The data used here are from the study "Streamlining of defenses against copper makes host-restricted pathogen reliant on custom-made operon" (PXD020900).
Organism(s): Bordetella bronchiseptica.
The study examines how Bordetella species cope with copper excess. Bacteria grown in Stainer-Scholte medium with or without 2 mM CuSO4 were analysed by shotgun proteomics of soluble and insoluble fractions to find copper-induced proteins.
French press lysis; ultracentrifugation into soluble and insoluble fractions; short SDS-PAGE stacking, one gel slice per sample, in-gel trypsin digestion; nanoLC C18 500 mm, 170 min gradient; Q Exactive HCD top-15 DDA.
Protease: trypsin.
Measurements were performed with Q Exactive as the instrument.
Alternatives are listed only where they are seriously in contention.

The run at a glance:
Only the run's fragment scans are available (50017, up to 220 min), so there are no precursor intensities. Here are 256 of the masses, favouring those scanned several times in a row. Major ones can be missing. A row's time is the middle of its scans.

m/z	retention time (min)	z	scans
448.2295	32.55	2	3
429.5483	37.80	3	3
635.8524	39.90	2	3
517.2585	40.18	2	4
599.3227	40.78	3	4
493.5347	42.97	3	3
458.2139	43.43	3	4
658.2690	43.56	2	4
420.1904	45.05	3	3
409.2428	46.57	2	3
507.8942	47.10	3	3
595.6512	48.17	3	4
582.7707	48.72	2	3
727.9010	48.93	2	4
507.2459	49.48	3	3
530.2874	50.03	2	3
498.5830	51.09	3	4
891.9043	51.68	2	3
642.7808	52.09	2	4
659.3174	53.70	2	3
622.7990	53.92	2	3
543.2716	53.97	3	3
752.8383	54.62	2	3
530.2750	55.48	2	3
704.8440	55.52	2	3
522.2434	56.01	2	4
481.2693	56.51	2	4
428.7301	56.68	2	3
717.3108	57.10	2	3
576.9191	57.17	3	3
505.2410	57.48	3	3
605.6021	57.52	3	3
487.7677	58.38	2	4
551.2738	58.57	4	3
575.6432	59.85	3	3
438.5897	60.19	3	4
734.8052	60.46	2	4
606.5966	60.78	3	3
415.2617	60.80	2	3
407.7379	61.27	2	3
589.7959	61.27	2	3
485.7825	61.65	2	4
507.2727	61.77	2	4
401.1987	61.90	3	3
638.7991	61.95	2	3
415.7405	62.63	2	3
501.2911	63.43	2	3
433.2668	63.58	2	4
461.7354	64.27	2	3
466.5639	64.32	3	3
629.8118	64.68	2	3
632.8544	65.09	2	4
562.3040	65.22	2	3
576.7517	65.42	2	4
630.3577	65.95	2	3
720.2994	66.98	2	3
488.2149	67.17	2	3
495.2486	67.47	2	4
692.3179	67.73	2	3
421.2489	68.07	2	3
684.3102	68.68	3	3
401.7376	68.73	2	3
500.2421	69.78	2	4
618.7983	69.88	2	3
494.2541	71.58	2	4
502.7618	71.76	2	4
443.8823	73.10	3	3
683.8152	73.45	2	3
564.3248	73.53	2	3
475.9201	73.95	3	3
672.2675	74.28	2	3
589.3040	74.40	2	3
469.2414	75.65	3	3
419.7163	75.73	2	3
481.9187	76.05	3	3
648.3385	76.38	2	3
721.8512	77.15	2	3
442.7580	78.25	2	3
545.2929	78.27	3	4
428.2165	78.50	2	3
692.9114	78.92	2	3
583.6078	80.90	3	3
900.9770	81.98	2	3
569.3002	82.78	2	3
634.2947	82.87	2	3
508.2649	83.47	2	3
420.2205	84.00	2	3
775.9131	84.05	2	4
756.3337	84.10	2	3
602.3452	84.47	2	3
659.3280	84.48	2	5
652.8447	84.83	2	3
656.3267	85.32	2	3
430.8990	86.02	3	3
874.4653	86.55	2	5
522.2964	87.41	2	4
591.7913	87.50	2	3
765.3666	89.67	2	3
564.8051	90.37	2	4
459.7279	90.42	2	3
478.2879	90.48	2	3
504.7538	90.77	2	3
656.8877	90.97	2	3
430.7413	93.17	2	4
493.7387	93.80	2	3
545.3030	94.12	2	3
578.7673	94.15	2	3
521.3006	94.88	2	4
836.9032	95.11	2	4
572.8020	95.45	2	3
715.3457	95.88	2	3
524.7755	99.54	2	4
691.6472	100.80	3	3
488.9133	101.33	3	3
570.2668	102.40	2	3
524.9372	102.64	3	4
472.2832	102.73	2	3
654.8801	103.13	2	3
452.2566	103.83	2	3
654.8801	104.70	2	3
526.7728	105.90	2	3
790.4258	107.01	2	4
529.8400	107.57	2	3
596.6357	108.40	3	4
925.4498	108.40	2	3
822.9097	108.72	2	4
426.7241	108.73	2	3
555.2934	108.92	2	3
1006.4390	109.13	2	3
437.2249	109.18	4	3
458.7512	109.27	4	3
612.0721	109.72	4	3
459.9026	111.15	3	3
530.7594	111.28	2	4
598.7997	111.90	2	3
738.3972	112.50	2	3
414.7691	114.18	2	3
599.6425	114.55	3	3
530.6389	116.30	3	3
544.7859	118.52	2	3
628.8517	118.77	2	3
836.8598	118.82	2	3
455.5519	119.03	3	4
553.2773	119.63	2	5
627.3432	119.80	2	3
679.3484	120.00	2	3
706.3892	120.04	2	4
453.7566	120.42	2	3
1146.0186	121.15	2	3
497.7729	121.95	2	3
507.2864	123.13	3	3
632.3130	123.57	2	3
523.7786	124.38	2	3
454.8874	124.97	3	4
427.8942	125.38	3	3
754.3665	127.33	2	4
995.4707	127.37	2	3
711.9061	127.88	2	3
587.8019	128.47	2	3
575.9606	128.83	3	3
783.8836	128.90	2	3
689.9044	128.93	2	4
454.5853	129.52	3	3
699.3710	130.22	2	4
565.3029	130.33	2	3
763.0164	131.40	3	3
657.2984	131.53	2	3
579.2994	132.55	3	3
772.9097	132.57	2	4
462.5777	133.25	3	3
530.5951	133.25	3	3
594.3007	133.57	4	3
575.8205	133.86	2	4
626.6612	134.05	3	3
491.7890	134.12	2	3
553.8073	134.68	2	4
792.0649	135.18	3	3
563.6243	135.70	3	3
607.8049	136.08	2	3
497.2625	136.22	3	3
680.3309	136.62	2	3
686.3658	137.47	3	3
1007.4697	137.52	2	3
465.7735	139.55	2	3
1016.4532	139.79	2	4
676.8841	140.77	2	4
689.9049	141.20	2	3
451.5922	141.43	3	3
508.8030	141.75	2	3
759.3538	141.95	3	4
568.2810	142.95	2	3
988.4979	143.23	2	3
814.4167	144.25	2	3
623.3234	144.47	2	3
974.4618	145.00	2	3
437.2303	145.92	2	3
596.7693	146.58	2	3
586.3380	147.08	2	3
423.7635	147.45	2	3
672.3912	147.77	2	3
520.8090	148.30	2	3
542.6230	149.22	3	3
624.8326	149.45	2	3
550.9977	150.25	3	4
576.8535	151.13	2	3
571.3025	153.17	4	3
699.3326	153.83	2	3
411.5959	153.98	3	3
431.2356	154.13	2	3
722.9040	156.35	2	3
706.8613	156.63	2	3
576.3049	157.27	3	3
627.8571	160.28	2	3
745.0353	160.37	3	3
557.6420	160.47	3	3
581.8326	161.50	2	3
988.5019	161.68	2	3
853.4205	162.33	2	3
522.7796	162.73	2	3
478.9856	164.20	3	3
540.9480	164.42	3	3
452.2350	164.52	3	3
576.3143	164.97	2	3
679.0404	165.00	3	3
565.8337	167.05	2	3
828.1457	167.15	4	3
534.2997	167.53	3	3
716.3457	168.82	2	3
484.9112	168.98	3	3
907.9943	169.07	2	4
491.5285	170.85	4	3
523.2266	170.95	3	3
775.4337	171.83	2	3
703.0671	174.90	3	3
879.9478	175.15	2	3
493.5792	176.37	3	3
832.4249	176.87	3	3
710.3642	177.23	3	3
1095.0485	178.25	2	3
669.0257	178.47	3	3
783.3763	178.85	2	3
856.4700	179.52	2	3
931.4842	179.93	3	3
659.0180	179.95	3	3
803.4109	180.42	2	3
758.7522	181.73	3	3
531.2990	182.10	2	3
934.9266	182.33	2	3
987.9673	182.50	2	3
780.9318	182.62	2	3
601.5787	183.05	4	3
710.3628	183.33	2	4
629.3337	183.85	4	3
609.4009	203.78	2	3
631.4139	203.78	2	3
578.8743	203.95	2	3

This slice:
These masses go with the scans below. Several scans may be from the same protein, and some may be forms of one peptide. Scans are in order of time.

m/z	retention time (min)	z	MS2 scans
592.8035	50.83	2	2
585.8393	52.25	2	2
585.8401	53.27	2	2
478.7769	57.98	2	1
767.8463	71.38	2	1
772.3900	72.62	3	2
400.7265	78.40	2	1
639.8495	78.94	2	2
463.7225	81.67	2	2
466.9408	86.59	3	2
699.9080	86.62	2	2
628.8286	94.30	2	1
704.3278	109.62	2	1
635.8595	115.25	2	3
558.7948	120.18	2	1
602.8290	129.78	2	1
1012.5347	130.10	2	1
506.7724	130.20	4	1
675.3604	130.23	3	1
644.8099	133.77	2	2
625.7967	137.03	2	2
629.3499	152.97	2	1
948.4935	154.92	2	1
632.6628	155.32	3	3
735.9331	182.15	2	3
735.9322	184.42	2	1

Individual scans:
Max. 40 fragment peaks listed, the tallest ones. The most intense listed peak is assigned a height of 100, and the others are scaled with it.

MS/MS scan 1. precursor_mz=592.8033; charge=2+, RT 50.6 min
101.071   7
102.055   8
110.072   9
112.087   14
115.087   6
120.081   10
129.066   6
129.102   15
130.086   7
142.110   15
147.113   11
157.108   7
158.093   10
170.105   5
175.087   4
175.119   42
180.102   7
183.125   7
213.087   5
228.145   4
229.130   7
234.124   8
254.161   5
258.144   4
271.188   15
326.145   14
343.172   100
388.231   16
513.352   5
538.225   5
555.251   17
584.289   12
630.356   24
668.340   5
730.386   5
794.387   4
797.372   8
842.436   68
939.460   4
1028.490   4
Leading candidate: RADPDLEAAAR
ID confidence: very high
Explained peaks:
- 102.055: immonium E
- 112.087: immonium R-NH3
- 157.108: y1-H2O
- 158.093: y1-NH3
- 175.119: y1
- 213.087: int(DP)
- 228.145: b2
- 229.130: y2-NH3
- 326.145: b3-NH3
- 343.172: b3
- 388.231: y4
- 538.225: b5-NH3
- 555.251: b5
- 584.289: p-NH3^2+
- 630.356: y6
- 668.340: b6
- 797.372: b7
- 842.436: y8
- 939.460: b9

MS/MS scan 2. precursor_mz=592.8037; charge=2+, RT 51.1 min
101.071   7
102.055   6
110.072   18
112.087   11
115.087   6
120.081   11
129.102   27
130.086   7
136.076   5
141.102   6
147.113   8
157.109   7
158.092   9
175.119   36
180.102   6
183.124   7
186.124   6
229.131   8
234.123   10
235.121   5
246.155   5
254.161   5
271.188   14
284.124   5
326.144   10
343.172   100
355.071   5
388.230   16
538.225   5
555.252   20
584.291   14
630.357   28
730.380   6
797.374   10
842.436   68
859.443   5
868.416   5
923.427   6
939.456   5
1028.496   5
Same precursor as scan 1. The peaks in common include scan 1's b3, b5, b7, b9, y1, y4, y6 and y8.
Leading candidate: RADPDLEAAAR
ID confidence: very high
Explained peaks:
- 102.055: immonium E
- 112.087: immonium R-NH3
- 157.109: y1-H2O
- 158.092: y1-NH3
- 175.119: y1
- 229.131: y2-NH3
- 246.155: y2
- 284.124: int(ADP)
- 326.144: b3-NH3
- 343.172: b3
- 388.230: y4
- 538.225: b5-NH3
- 555.252: b5
- 584.291: p-NH3^2+
- 630.357: y6
- 797.374: b7
- 842.436: y8
- 868.416: b8
- 939.456: b9
- 1028.496: y10

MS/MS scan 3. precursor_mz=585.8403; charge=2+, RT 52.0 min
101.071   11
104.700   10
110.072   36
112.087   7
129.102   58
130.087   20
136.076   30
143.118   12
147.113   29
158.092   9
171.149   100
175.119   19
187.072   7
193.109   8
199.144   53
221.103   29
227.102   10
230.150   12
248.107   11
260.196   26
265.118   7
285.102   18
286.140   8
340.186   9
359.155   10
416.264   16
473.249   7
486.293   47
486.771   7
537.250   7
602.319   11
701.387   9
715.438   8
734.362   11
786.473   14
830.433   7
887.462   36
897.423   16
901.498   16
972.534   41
Leading candidate: VVADATKPEIK
ID confidence: very high
Explained peaks:
- 129.102: y1-H2O
- 130.087: y1-NH3
- 147.113: y1
- 171.149: a2
- 187.072: int(AD)
- 199.144: b2
- 227.102: int(PE)
- 230.150: int(TK)
- 260.196: y2
- 286.140: int(VAD)
- 340.186: int(PEI)
- 359.155: int(ADAT)
- 486.293: y4
- 486.771: y9^2+
- 715.438: y6
- 786.473: y7
- 901.498: y8
- 972.534: y9

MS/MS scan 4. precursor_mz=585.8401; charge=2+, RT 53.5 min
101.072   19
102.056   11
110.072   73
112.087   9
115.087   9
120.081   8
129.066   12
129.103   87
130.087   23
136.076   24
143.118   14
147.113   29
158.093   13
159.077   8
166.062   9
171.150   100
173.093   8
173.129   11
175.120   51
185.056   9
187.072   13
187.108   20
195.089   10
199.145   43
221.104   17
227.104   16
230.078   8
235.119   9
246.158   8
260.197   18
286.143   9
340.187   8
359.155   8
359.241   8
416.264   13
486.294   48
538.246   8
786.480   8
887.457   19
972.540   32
Same precursor as scan 3, but 2 min later. Recurring here: scan 3's b2, y1, y2, y4, y7 and y9.
Leading candidate: VVADATKPEIK
ID confidence: very high
Explained peaks:
- 102.056: immonium E
- 129.103: y1-H2O
- 130.087: y1-NH3
- 147.113: y1
- 171.150: a2
- 199.145: b2
- 260.197: y2
- 286.143: int(VAD)
- 340.187: int(PEI)
- 359.155: int(ADAT)
- 486.294: y4
- 786.480: y7
- 972.540: y9

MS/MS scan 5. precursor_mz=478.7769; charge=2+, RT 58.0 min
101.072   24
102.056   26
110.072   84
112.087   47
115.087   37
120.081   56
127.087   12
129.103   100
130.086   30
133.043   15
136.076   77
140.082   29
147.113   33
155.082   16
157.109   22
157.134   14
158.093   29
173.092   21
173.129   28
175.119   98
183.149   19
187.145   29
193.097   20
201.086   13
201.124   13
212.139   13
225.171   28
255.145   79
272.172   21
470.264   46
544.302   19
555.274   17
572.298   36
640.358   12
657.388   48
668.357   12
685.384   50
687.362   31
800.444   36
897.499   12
Leading candidate: RLC[Carbamidomethyl]AALPR
ID confidence: very high
Explained peaks:
- 112.087: immonium R-NH3
- 133.043: immonium C(cam)
- 157.109: y1-H2O
- 158.093: y1-NH3
- 175.119: y1
- 255.145: y2-NH3
- 272.172: y2
- 470.264: p-NH3^2+
- 544.302: a5
- 555.274: b5-NH3
- 572.298: b5
- 657.388: a6
- 668.357: b6-NH3
- 685.384: b6
- 687.362: y6
- 800.444: y7

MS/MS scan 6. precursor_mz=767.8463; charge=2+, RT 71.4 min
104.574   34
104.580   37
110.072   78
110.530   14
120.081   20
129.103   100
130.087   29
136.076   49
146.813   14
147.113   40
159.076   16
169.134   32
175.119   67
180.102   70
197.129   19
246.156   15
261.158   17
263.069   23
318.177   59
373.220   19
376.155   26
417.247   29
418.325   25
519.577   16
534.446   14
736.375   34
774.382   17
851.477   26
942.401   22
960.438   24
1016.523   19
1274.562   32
Leading candidate: LM[Oxidation]DAQDAAEQEAAR
ID confidence: high
Explained peaks:
- 175.119: y1
- 197.129: b2-CH4SO
- 246.156: y2
- 376.155: b3
- 774.382: y7
- 960.438: y9
- 1274.562: y12

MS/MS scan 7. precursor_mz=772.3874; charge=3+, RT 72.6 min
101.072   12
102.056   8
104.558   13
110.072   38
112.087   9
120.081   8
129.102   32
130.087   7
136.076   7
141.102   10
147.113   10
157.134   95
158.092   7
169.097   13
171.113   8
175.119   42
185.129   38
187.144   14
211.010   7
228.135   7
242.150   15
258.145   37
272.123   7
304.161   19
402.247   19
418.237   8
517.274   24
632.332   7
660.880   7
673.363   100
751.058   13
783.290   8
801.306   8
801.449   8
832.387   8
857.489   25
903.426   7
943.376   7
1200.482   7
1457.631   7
Leading candidate: no peptide assigned

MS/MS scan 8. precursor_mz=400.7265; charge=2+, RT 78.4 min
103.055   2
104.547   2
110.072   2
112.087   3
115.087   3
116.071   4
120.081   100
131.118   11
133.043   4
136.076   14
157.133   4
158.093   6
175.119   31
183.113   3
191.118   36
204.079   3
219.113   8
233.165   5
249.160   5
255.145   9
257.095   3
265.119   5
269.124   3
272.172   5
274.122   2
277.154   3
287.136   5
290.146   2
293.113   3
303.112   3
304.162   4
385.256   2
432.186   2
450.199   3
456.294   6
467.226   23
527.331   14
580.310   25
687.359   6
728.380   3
Compared with scan 5, the neutral mass is about 156.10 Da lighter. The peaks in common include scan 5's y1, y2 and y6.
Leading candidate: LC[Carbamidomethyl]AALPR
ID confidence: very high
Explained peaks:
- 112.087: immonium R-NH3
- 133.043: immonium C(cam)
- 158.093: y1-NH3
- 175.119: y1
- 255.145: y2-NH3
- 272.172: y2
- 274.122: b2
- 303.112: int(C[Carbamidomethyl]AA)
- 385.256: y3
- 456.294: y4
- 527.331: y5
- 687.359: y6

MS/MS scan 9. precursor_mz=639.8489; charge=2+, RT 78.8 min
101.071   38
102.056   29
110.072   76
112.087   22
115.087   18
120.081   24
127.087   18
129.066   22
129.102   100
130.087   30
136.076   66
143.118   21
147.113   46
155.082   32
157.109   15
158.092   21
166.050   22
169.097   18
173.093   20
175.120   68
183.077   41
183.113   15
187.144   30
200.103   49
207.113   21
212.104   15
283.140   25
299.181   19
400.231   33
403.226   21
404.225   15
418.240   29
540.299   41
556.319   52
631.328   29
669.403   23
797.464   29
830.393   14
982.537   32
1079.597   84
Leading candidate: AQPGQQLGVAGPR
ID confidence: very high
Explained peaks:
- 101.071: immonium Q
- 112.087: immonium R-NH3
- 157.109: y1-H2O
- 158.092: y1-NH3
- 175.120: y1
- 183.077: b2-NH3
- 200.103: b2
- 283.140: int(QPG)
- 400.231: y4
- 540.299: y11^2+
- 556.319: y6
- 631.328: p-NH3^2+
- 669.403: y7
- 797.464: y8
- 982.537: y10
- 1079.597: y11

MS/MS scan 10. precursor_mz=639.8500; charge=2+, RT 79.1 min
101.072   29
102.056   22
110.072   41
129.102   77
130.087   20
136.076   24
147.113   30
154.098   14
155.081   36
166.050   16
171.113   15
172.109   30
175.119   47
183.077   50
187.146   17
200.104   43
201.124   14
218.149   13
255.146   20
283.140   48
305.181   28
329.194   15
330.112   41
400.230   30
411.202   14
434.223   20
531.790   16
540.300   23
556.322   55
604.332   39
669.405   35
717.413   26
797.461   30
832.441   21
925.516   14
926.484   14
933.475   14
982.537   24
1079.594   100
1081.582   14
Same precursor as scan 9 and at about the same time. Recurring here: scan 9's y1, y4, y6, y7, y8, y10, y11 and y11^2+.
Leading candidate: AQPGQQLGVAGPR
ID confidence: very high
Explained peaks:
- 101.072: immonium Q
- 155.081: int(PG)
- 171.113: int(LG)
- 172.109: a2
- 175.119: y1
- 183.077: b2-NH3
- 200.104: b2
- 255.146: y2-NH3
- 283.140: int(QPG)
- 329.194: y3
- 400.230: y4
- 531.790: y11-NH3^2+
- 540.300: y11^2+
- 556.322: y6
- 604.332: y12^2+
- 669.405: y7
- 797.461: y8
- 925.516: y9
- 933.475: b10-NH3
- 982.537: y10
- 1079.594: y11
Probable co-eluting peptide: QAM[Oxidation]TDIGLESAK/2 at m/z 640.31, with y1 147.113, y2 218.149, y3 305.181, y4 434.223, y7 717.413, y8 832.441

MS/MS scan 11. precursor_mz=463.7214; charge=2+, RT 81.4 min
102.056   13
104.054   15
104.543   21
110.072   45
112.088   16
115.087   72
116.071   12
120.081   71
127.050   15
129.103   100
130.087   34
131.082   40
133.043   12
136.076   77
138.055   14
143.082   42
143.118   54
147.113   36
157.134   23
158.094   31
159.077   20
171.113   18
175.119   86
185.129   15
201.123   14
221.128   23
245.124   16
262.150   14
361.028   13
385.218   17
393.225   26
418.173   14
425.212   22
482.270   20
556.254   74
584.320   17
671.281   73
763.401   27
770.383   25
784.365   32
Leading candidate: AALDMYSR
ID confidence: very high
Explained peaks:
- 104.054: immonium M
- 112.088: immonium R-NH3
- 115.087: a2
- 136.076: immonium Y
- 143.082: b2
- 157.134: int(AL-CO)
- 158.094: y1-NH3
- 175.119: y1
- 185.129: int(AL)
- 245.124: y2-NH3
- 262.150: y2
- 425.212: y3
- 556.254: y4
- 671.281: y5
- 784.365: y6

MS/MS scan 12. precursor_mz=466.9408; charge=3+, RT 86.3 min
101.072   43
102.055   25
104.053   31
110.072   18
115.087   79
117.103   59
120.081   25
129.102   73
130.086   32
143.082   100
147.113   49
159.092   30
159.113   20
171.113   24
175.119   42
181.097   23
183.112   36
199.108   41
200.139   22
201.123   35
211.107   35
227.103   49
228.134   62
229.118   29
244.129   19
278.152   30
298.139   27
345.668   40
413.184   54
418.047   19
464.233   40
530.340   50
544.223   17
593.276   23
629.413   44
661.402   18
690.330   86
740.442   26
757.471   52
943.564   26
Leading candidate: VQVESVQVLNRK
ID confidence: very high
Explained peaks:
- 101.072: immonium Q
- 102.055: immonium E
- 129.102: y1-H2O
- 130.086: y1-NH3
- 147.113: y1
- 200.139: a2
- 211.107: b2-NH3
- 228.134: b2
- 530.340: y4
- 629.413: y5
- 740.442: y6-NH3
- 757.471: y6
- 943.564: y8
Probable co-eluting peptide: AATPEWMK/2 at m/z 467.23, with b2 143.082, b3 244.129, y2 278.152, y3 464.233, y4 593.276, y5 690.330

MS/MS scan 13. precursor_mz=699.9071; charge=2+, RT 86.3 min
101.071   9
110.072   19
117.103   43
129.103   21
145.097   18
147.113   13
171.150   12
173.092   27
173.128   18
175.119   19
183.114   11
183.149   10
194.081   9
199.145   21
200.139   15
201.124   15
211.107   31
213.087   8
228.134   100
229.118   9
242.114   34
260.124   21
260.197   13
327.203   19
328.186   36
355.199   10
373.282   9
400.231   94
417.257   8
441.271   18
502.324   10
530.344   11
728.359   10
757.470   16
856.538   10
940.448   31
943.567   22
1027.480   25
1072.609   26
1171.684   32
The same neutral mass as scan 12, in a different charge state and at about the same time. The peaks in common include scan 12's b2, y1, y4, y6 and y8.
Leading candidate: VQVESVQVLNRK
ID confidence: very high
Explained peaks:
- 101.071: immonium Q
- 129.103: y1-H2O
- 147.113: y1
- 200.139: a2
- 201.124: int(VE-CO)
- 211.107: b2-NH3
- 228.134: b2
- 229.118: int(VE)
- 327.203: b3
- 400.231: y3-NH3
- 417.257: y3
- 530.344: y4
- 757.470: y6
- 856.538: y7
- 943.567: y8
- 1072.609: y9
- 1171.684: y10

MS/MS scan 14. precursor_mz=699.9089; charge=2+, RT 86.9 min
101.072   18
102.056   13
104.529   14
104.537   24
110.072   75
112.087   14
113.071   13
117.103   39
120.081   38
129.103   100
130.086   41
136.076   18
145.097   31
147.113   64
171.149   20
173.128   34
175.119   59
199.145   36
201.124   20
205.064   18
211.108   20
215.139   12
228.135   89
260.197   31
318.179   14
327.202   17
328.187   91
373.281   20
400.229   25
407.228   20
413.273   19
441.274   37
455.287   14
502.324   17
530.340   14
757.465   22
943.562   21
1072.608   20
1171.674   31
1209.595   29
The same neutral mass as scan 12, at another charge. Recurring here: scan 12's b2, y1, y4, y6 and y8.
Leading candidate: VQVESVQVLNRK
ID confidence: very high
Explained peaks:
- 101.072: immonium Q
- 102.056: immonium E
- 112.087: immonium R-NH3
- 129.103: y1-H2O
- 130.086: y1-NH3
- 147.113: y1
- 211.108: b2-NH3
- 228.135: b2
- 327.202: b3
- 400.229: y3-NH3
- 530.340: y4
- 757.465: y6
- 943.562: y8
- 1072.608: y9
- 1171.674: y10

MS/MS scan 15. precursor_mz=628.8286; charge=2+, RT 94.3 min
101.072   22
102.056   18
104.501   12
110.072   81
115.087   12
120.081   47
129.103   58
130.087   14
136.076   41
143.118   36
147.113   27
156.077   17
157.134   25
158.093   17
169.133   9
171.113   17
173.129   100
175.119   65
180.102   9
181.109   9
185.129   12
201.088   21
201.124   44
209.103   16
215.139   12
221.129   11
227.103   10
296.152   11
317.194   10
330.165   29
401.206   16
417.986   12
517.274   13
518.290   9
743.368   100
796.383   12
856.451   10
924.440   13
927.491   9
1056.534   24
Leading candidate: TVEALPEAEAAR
ID confidence: very high
Explained peaks:
- 102.056: immonium E
- 157.134: int(AL-CO)
- 158.093: y1-NH3
- 173.129: a2
- 175.119: y1
- 185.129: int(AL)
- 201.088: int(EA)
- 201.124: b2
- 227.103: int(PE)
- 317.194: y3
- 330.165: b3
- 401.206: b4
- 517.274: y5
- 743.368: y7
- 856.451: y8
- 927.491: y9
- 1056.534: y10

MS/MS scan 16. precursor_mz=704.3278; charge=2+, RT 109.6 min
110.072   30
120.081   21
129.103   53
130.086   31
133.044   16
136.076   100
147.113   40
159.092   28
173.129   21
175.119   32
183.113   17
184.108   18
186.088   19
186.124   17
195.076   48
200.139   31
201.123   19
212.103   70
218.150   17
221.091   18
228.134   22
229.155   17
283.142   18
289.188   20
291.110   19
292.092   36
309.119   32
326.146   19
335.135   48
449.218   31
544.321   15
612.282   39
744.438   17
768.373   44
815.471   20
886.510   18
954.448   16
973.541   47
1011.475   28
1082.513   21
Leading candidate: NPNAGWGVYC[Carbamidomethyl]AAK
ID confidence: very high
Explained peaks:
- 129.103: y1-H2O
- 130.086: y1-NH3
- 133.044: immonium C(cam)
- 136.076: immonium Y
- 147.113: y1
- 159.092: immonium W
- 184.108: a2
- 186.088: int(NA)
- 195.076: b2-NH3
- 200.139: y2-H2O
- 201.123: y2-NH3
- 212.103: b2
- 218.150: y2
- 283.142: int(PNA)
- 289.188: y3
- 309.119: b3-NH3
- 326.146: b3
- 449.218: y4
- 612.282: y5
- 768.373: y7
- 954.448: y8
- 1011.475: y9
- 1082.513: y10
Probable co-eluting peptide: YGNVSAATVGAIQR/2 at m/z 703.87, with y1 175.119, b2 221.091, b3 335.135, y5 544.321, y7 744.438, y8 815.471, y9 886.510, y10 973.541

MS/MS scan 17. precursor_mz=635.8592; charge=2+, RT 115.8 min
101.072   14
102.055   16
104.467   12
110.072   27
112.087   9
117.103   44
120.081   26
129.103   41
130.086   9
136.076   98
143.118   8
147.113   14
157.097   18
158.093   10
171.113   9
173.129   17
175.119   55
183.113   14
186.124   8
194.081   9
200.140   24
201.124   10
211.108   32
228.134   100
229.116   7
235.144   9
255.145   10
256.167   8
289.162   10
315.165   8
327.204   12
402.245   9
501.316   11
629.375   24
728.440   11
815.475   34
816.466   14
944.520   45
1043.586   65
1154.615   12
Against scan 13, the neutral mass is about 128.10 Da lighter. Recurring here: scan 13's b2 and b3. Moved by the same mass: that scan's y3 to 289.162 (y2 here), y4 to 402.245 (y3 here), y6 to 629.375 (y5 here), y7 to 728.440 (y6 here), y8 to 815.475 (y7 here).
Leading candidate: VQVESVQVLNR
ID confidence: very high
Explained peaks:
- 101.072: immonium Q
- 102.055: immonium E
- 112.087: immonium R-NH3
- 158.093: y1-NH3
- 175.119: y1
- 200.140: a2
- 201.124: int(VE-CO)
- 211.108: b2-NH3
- 228.134: b2
- 229.116: int(VE)
- 289.162: y2
- 315.165: int(SVQ)
- 327.204: b3
- 402.245: y3
- 501.316: y4
- 629.375: y5
- 728.440: y6
- 815.475: y7
- 944.520: y8
- 1043.586: y9
- 1154.615: y10-NH3

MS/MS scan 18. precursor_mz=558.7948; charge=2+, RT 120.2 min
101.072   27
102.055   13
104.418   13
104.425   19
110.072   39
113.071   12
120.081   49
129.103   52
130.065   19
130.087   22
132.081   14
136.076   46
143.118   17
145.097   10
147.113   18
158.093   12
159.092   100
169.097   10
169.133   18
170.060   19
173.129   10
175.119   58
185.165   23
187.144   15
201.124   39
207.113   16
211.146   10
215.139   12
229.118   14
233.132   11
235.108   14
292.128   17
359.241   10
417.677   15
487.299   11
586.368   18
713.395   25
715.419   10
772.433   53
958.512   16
Leading candidate: GTWGEVQLAR
ID confidence: very high
Explained peaks:
- 101.072: immonium Q
- 102.055: immonium E
- 158.093: y1-NH3
- 159.092: immonium W
- 175.119: y1
- 359.241: y3
- 487.299: y4
- 586.368: y5
- 772.433: y7
- 958.512: y8

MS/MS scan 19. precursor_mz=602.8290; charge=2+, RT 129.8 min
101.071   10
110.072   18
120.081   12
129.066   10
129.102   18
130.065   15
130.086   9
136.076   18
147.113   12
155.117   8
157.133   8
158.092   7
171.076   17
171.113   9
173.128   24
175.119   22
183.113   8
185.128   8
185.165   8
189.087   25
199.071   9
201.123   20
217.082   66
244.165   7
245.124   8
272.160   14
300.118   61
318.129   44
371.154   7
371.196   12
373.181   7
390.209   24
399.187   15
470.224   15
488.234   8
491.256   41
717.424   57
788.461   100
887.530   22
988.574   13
Leading candidate: TDTVAILTGASR
ID confidence: very high
Explained peaks:
- 101.071: int(GA-CO)
- 129.066: int(GA)
- 157.133: int(AI-CO)
- 158.092: y1-NH3
- 171.113: int(VA)
- 173.128: int(TV-CO)
- 175.119: y1
- 183.113: int(TV-H2O)
- 185.128: int(AI)
- 189.087: a2
- 199.071: b2-H2O
- 201.123: int(TV)
- 217.082: b2
- 245.124: y2-NH3
- 272.160: int(TVA)
- 300.118: b3-H2O
- 318.129: b3
- 373.181: y4-NH3
- 390.209: y4
- 399.187: b4-H2O
- 470.224: b5-H2O
- 488.234: b5
- 491.256: y5
- 717.424: y7
- 788.461: y8
- 887.530: y9
- 988.574: y10

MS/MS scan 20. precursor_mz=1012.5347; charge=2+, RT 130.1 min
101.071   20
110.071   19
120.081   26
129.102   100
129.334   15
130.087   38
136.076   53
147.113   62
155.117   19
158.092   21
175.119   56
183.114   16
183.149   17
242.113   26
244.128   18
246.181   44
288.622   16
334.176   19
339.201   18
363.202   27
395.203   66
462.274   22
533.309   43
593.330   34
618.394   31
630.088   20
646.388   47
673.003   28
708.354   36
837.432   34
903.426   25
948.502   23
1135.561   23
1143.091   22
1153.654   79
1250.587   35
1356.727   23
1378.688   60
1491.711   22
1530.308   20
Leading candidate: KAYVALKDGQEIDFAEVK
ID confidence: very high
Explained peaks:
- 101.071: immonium Q
- 120.081: immonium F
- 129.102: y1-H2O
- 130.087: y1-NH3
- 136.076: immonium Y
- 147.113: y1
- 183.114: b2-NH3
- 244.128: int(KD)
- 246.181: y2
- 334.176: int(AYV)
- 363.202: b3
- 462.274: b4
- 533.309: b5
- 593.330: y5
- 618.394: a6
- 646.388: b6
- 708.354: y6
- 1135.561: y10
- 1250.587: y11
- 1378.688: y12

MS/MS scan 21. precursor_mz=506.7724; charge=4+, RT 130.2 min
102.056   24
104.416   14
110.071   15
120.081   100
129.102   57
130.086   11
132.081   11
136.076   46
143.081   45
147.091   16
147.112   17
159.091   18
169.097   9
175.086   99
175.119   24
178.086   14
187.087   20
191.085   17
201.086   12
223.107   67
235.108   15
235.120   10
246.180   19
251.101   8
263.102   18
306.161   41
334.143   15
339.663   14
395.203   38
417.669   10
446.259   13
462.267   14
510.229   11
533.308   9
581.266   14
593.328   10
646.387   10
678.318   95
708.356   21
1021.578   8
The same neutral mass as scan 20, in a different charge state and at about the same time. The peaks in common include scan 20's b4, b5, b6, y1, y2, y5 and y6.
Leading candidate: KAYVALKDGQEIDFAEVK
ID confidence: high
Explained peaks:
- 102.056: immonium E
- 120.081: immonium F
- 129.102: y1-H2O
- 130.086: y1-NH3
- 136.076: immonium Y
- 147.112: y1
- 246.180: y2
- 446.259: y4
- 462.267: b4
- 533.308: b5
- 593.328: y5
- 646.387: b6
- 708.356: y6
Probable co-eluting peptide: FWPADGYR/2 at m/z 506.24, with y1 175.119, y3 395.203, y4 510.229, y5 581.266, y6 678.318

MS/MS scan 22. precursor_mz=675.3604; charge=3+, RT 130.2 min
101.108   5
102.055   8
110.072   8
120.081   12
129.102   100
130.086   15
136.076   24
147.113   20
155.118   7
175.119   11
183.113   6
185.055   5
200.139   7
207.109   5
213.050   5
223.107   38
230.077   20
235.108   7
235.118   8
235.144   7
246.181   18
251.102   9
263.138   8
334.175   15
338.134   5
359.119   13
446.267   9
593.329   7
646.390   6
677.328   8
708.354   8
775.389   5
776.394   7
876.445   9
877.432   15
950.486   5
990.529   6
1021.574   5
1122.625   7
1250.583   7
Same neutral mass as scan 21, at another charge and at about the same time. Recurring here: scan 21's b6, y1, y2, y4, y5 and y6.
Leading candidate: KAYVALKDGQEIDFAEVK
ID confidence: very high
Explained peaks:
- 101.108: a1
- 102.055: immonium E
- 120.081: immonium F
- 129.102: y1-H2O
- 130.086: y1-NH3
- 136.076: immonium Y
- 147.113: y1
- 183.113: b2-NH3
- 200.139: b2
- 246.181: y2
- 334.175: int(AYV)
- 446.267: y4
- 593.329: y5
- 646.390: b6
- 708.354: y6
- 950.486: y8
- 1250.583: y11

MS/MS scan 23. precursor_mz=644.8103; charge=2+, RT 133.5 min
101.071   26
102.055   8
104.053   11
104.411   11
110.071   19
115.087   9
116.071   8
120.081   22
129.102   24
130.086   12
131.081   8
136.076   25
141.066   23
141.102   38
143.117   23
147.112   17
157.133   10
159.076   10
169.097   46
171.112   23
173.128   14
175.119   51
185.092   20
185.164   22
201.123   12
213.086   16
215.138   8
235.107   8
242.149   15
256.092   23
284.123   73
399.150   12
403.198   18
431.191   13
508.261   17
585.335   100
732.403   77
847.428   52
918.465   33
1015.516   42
Leading candidate: ASDPADFPALER
ID confidence: very high
Explained peaks:
- 102.055: immonium E
- 120.081: immonium F
- 131.081: a2
- 141.066: b2-H2O
- 141.102: int(PA-CO)
- 159.076: b2
- 169.097: int(PA)
- 175.119: y1
- 185.092: int(DP-CO)
- 213.086: int(DP)
- 256.092: b3-H2O
- 284.123: int(DPA)
- 399.150: int(DPAD)
- 431.191: int(PADF)
- 508.261: y9^2+
- 585.335: y5
- 732.403: y6
- 847.428: y7
- 918.465: y8
- 1015.516: y9

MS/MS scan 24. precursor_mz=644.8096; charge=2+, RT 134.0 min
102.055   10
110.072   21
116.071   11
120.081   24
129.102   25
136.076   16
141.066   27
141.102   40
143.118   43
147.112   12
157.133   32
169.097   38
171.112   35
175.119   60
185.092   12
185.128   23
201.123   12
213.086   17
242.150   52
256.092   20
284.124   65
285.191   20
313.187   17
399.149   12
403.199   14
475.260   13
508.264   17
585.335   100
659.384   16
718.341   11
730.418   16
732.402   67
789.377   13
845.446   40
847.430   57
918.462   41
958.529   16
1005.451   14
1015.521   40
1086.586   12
Same precursor as scan 23. Recurring here: that scan's y1, y5, y6, y7, y8, y9 and y9^2+.
Leading candidate: ASDPADFPALER
ID confidence: very high
Explained peaks:
- 102.055: immonium E
- 120.081: immonium F
- 141.066: b2-H2O
- 175.119: y1
- 256.092: b3-H2O
- 284.124: int(DPA)
- 399.149: int(DPAD)
- 508.264: y9^2+
- 585.335: y5
- 732.402: y6
- 847.430: y7
- 918.462: y8
- 1015.521: y9

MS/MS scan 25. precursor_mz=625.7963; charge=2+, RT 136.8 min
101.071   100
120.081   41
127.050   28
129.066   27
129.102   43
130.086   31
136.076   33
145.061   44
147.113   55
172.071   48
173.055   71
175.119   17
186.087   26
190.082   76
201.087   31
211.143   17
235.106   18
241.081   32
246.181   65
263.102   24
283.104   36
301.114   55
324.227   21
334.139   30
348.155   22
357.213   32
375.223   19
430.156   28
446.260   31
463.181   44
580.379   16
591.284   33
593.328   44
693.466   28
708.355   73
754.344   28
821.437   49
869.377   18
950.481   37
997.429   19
Relative to scan 20, this peptide measures about 773.48 Da lighter. The peaks in common include that scan's y1, y2, y5 and y6.
Leading candidate: DGQEIDFAEVK
ID confidence: very high
Explained peaks:
- 101.071: immonium Q
- 120.081: immonium F
- 129.102: y1-H2O
- 130.086: y1-NH3
- 145.061: a2
- 147.113: y1
- 173.055: b2
- 186.087: int(GQ)
- 201.087: int(AE)
- 235.106: int(DF-CO)
- 246.181: y2
- 263.102: int(DF)
- 283.104: b3-H2O
- 301.114: b3
- 334.139: int(DFA)
- 348.155: int(FAE)
- 357.213: y3-H2O
- 375.223: y3
- 430.156: b4
- 446.260: y4
- 463.181: int(DFAE)
- 593.328: y5
- 708.355: y6
- 821.437: y7
- 950.481: y8
Probable co-eluting peptide: KQPLIIIAGADYGQGSSR/3 at m/z 625.34, with y1 175.119, b5 580.379, y6 591.284, b6 693.466, y7 754.344, y8 869.377, y10 997.429

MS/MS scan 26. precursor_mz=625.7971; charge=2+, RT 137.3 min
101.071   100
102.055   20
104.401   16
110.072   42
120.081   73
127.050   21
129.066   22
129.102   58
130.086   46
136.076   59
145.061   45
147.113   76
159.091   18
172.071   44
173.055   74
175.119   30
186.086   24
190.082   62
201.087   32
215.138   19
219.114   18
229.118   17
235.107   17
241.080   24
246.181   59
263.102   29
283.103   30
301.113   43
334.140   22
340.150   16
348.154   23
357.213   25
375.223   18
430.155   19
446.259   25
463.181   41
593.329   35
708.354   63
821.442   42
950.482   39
The same precursor as scan 25. The peaks in common include that scan's y1, y2, y3, y4, y5, y6, y7 and y8.
Leading candidate: DGQEIDFAEVK
ID confidence: very high
Explained peaks:
- 101.071: immonium Q
- 102.055: immonium E
- 120.081: immonium F
- 129.102: y1-H2O
- 130.086: y1-NH3
- 145.061: a2
- 147.113: y1
- 173.055: b2
- 186.086: int(GQ)
- 201.087: int(AE)
- 219.114: int(FA)
- 229.118: int(ID)
- 235.107: int(DF-CO)
- 246.181: y2
- 263.102: int(DF)
- 283.103: b3-H2O
- 301.113: b3
- 334.140: int(DFA)
- 348.154: int(FAE)
- 357.213: y3-H2O
- 375.223: y3
- 430.155: b4
- 446.259: y4
- 463.181: int(DFAE)
- 593.329: y5
- 708.354: y6
- 821.442: y7
- 950.482: y8

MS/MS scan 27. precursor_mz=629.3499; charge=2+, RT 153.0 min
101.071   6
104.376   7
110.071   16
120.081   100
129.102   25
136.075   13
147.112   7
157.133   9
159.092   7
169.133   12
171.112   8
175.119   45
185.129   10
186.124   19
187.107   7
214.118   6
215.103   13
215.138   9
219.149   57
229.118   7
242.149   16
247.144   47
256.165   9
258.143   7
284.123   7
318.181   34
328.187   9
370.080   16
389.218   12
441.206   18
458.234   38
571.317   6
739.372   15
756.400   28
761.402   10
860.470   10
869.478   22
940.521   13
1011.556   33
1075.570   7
Leading candidate: FVAALQGLPADR
ID confidence: very high
Explained peaks:
- 101.071: immonium Q
- 120.081: immonium F
- 157.133: int(AL-CO)
- 171.112: int(VA)
- 175.119: y1
- 185.129: int(AL)
- 219.149: a2
- 242.149: int(LQ)
- 247.144: b2
- 256.165: int(AAL)
- 284.123: int(PAD)
- 318.181: b3
- 389.218: b4
- 441.206: y4-NH3
- 458.234: y4
- 571.317: y5
- 739.372: y7-NH3
- 756.400: y7
- 869.478: y8
- 940.521: y9
- 1011.556: y10

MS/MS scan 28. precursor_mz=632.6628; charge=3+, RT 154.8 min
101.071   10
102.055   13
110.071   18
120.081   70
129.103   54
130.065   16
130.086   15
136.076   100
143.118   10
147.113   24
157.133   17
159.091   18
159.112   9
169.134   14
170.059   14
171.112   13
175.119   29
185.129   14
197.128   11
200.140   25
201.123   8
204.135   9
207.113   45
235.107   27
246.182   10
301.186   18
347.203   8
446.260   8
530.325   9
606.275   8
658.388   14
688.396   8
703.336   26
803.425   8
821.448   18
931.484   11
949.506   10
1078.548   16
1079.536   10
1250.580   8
Relative to scan 20, this peptide measures about 128.09 Da lighter. Recurring here: that scan's y1, y2 and y11. Moved by the same mass: scan 20's b3 to 235.107 (b2 here).
Leading candidate: AYVALKDGQEIDFAEVK
ID confidence: high
Explained peaks:
- 101.071: immonium Q
- 102.055: immonium E
- 120.081: immonium F
- 129.103: y1-H2O
- 130.086: y1-NH3
- 136.076: immonium Y
- 143.118: int(VA-CO)
- 147.113: y1
- 157.133: int(AL-CO)
- 171.112: int(VA)
- 185.129: int(AL)
- 207.113: a2
- 235.107: b2
- 246.182: y2
- 446.260: y4
- 803.425: y7-H2O
- 821.448: y7
- 1078.548: y9
- 1250.580: y11

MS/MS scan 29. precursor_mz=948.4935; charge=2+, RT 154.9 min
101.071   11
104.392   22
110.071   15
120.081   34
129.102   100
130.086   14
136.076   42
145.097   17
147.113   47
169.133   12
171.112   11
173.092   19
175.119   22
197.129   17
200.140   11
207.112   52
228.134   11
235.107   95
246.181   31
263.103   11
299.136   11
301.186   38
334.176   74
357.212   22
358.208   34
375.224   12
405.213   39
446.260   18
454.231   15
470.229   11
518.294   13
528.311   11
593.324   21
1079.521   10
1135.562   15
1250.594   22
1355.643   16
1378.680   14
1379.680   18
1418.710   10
Same neutral mass as scan 28, in a different charge state and at about the same time. Recurring here: that scan's b2, y1, y2, y4 and y11.
Leading candidate: AYVALKDGQEIDFAEVK
ID confidence: very high
Explained peaks:
- 101.071: immonium Q
- 120.081: immonium F
- 129.102: y1-H2O
- 130.086: y1-NH3
- 136.076: immonium Y
- 147.113: y1
- 171.112: int(VA)
- 207.112: a2
- 235.107: b2
- 246.181: y2
- 263.103: int(DF)
- 334.176: b3
- 357.212: y3-H2O
- 375.224: y3
- 405.213: b4
- 446.260: y4
- 518.294: b5
- 593.324: y5
- 1135.562: y10
- 1250.594: y11
- 1378.680: y12
- 1379.680: y12 isotope

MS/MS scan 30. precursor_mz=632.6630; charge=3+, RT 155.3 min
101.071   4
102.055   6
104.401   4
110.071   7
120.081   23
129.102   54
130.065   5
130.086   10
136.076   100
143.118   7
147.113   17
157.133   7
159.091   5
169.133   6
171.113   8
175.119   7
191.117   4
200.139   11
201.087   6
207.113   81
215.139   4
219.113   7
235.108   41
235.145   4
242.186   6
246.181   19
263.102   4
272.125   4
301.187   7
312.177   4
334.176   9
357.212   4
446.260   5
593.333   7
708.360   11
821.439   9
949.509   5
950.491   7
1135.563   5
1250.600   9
Same precursor as scan 28. Recurring here: that scan's b2, y1, y2, y4, y7 and y11.
Leading candidate: AYVALKDGQEIDFAEVK
ID confidence: very high
Explained peaks:
- 101.071: immonium Q
- 102.055: immonium E
- 120.081: immonium F
- 129.102: y1-H2O
- 130.086: y1-NH3
- 136.076: immonium Y
- 143.118: int(VA-CO)
- 147.113: y1
- 171.113: int(VA)
- 191.117: int(FA-CO)
- 201.087: int(AE)
- 207.113: a2
- 219.113: int(FA)
- 235.108: b2
- 242.186: int(LK)
- 246.181: y2
- 263.102: int(DF)
- 334.176: b3
- 357.212: y3-H2O
- 446.260: y4
- 593.333: y5
- 708.360: y6
- 821.439: y7
- 950.491: y8
- 1135.563: y10
- 1250.600: y11

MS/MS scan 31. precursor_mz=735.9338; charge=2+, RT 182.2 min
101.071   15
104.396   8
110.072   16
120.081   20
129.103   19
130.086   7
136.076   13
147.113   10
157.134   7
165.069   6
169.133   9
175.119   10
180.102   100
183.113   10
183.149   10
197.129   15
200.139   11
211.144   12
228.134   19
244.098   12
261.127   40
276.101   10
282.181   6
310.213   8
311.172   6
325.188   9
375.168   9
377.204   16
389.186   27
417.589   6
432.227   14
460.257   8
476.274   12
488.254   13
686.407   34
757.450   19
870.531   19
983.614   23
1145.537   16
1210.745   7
Leading candidate: LM[Oxidation]QVILAPIVTEK
ID confidence: very high
Explained peaks:
- 101.071: immonium Q
- 129.103: y1-H2O
- 130.086: y1-NH3
- 147.113: y1
- 197.129: b2-CH4SO
- 261.127: b2
- 282.181: int(LAP)
- 310.213: int(PIV)
- 325.188: b3-CH4SO
- 375.168: int(M[Oxidation]QV)
- 377.204: y3
- 389.186: b3
- 460.257: a4
- 476.274: y4
- 488.254: b4
- 686.407: y6
- 757.450: y7
- 870.531: y8
- 983.614: y9
- 1210.745: y11

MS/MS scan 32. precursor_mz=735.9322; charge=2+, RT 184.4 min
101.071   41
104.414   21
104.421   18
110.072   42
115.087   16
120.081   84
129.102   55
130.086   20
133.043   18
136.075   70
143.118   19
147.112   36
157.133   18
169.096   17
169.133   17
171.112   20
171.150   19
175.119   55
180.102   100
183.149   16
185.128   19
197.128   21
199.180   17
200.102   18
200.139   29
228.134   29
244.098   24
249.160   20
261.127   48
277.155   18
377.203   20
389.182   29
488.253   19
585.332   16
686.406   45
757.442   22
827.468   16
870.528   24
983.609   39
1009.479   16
The same precursor as scan 31, but 2 min later. Recurring here: scan 31's b3, b4, y1, y3, y6, y7, y8 and y9.
Leading candidate: LM[Oxidation]QVILAPIVTEK
ID confidence: very high
Explained peaks:
- 101.071: immonium Q
- 129.102: y1-H2O
- 130.086: y1-NH3
- 147.112: y1
- 197.128: b2-CH4SO
- 261.127: b2
- 377.203: y3
- 389.182: b3
- 488.253: b4
- 686.406: y6
- 757.442: y7
- 870.528: y8
- 983.609: y9

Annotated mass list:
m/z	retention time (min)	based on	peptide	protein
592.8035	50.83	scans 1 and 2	RADPDLEAAAR	Probable short chain dehydrogenase (A0A0H3LLS0)
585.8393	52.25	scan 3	VVADATKPEIK	rplW
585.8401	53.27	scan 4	VVADATKPEIK	rplW
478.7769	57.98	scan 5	RLC[Carbamidomethyl]AALPR	Probable short chain dehydrogenase (A0A0H3LLS0)
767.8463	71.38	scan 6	LM[Oxidation]DAQDAAEQEAAR	RmuC domain protein (A0ABR4RHB6)
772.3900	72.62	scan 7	unassigned	-
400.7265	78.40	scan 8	LC[Carbamidomethyl]AALPR	Probable short chain dehydrogenase (A0A0H3LLS0)
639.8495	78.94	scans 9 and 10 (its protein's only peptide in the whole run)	AQPGQQLGVAGPR	Siderophore-interacting protein (A0ABR4RDH1) (rests on one peptide)
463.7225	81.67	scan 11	AALDMYSR	Probable short chain dehydrogenase (A0A0H3LLS0)
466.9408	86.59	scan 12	VQVESVQVLNRK	rplW
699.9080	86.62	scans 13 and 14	VQVESVQVLNRK	rplW
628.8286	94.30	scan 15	TVEALPEAEAAR	RmuC domain protein (A0ABR4RHB6)
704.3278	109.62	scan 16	NPNAGWGVYC[Carbamidomethyl]AAK	Probable short chain dehydrogenase (A0A0H3LLS0)
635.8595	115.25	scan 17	VQVESVQVLNR	rplW
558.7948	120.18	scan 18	GTWGEVQLAR	RmuC domain protein (A0ABR4RHB6)
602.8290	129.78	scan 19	TDTVAILTGASR	Probable short chain dehydrogenase (A0A0H3LLS0)
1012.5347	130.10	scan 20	KAYVALKDGQEIDFAEVK	rplW
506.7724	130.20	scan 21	KAYVALKDGQEIDFAEVK	rplW
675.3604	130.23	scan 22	KAYVALKDGQEIDFAEVK	rplW
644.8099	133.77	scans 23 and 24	ASDPADFPALER	Probable short chain dehydrogenase (A0A0H3LLS0)
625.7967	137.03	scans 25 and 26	DGQEIDFAEVK	rplW
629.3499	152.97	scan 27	FVAALQGLPADR	Probable short chain dehydrogenase (A0A0H3LLS0)
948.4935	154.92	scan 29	AYVALKDGQEIDFAEVK	rplW
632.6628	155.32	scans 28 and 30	AYVALKDGQEIDFAEVK	rplW
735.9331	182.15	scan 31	LM[Oxidation]QVILAPIVTEK	rplW
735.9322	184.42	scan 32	LM[Oxidation]QVILAPIVTEK	rplW

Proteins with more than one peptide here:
- Scans 1, 2, 5, 8, 11, 16, 19, 23, 24 and 27: 8 peptides of Probable short chain dehydrogenase (BB2294, A0A0H3LLS0). These scans cover residues 2-13, 36-46, 71-78, 125-136, 148-168 and 199-210 of its 251 residues.
- Scans 3, 4, 12, 13, 14, 17, 20, 21, 22, 25, 26, 28, 29, 30, 31 and 32: 7 peptides of Large ribosomal subunit protein uL23 (rplW, Q7WRC3). These scans cover residues 6-18, 33-43, 52-63 and 81-98 of its 98 residues.
- Scans 6, 15 and 18: 3 peptides of RmuC domain protein (L490_3263, A0ABR4RHB6). These scans cover residues 195-204, 261-274 and 412-423 of its 440 residues.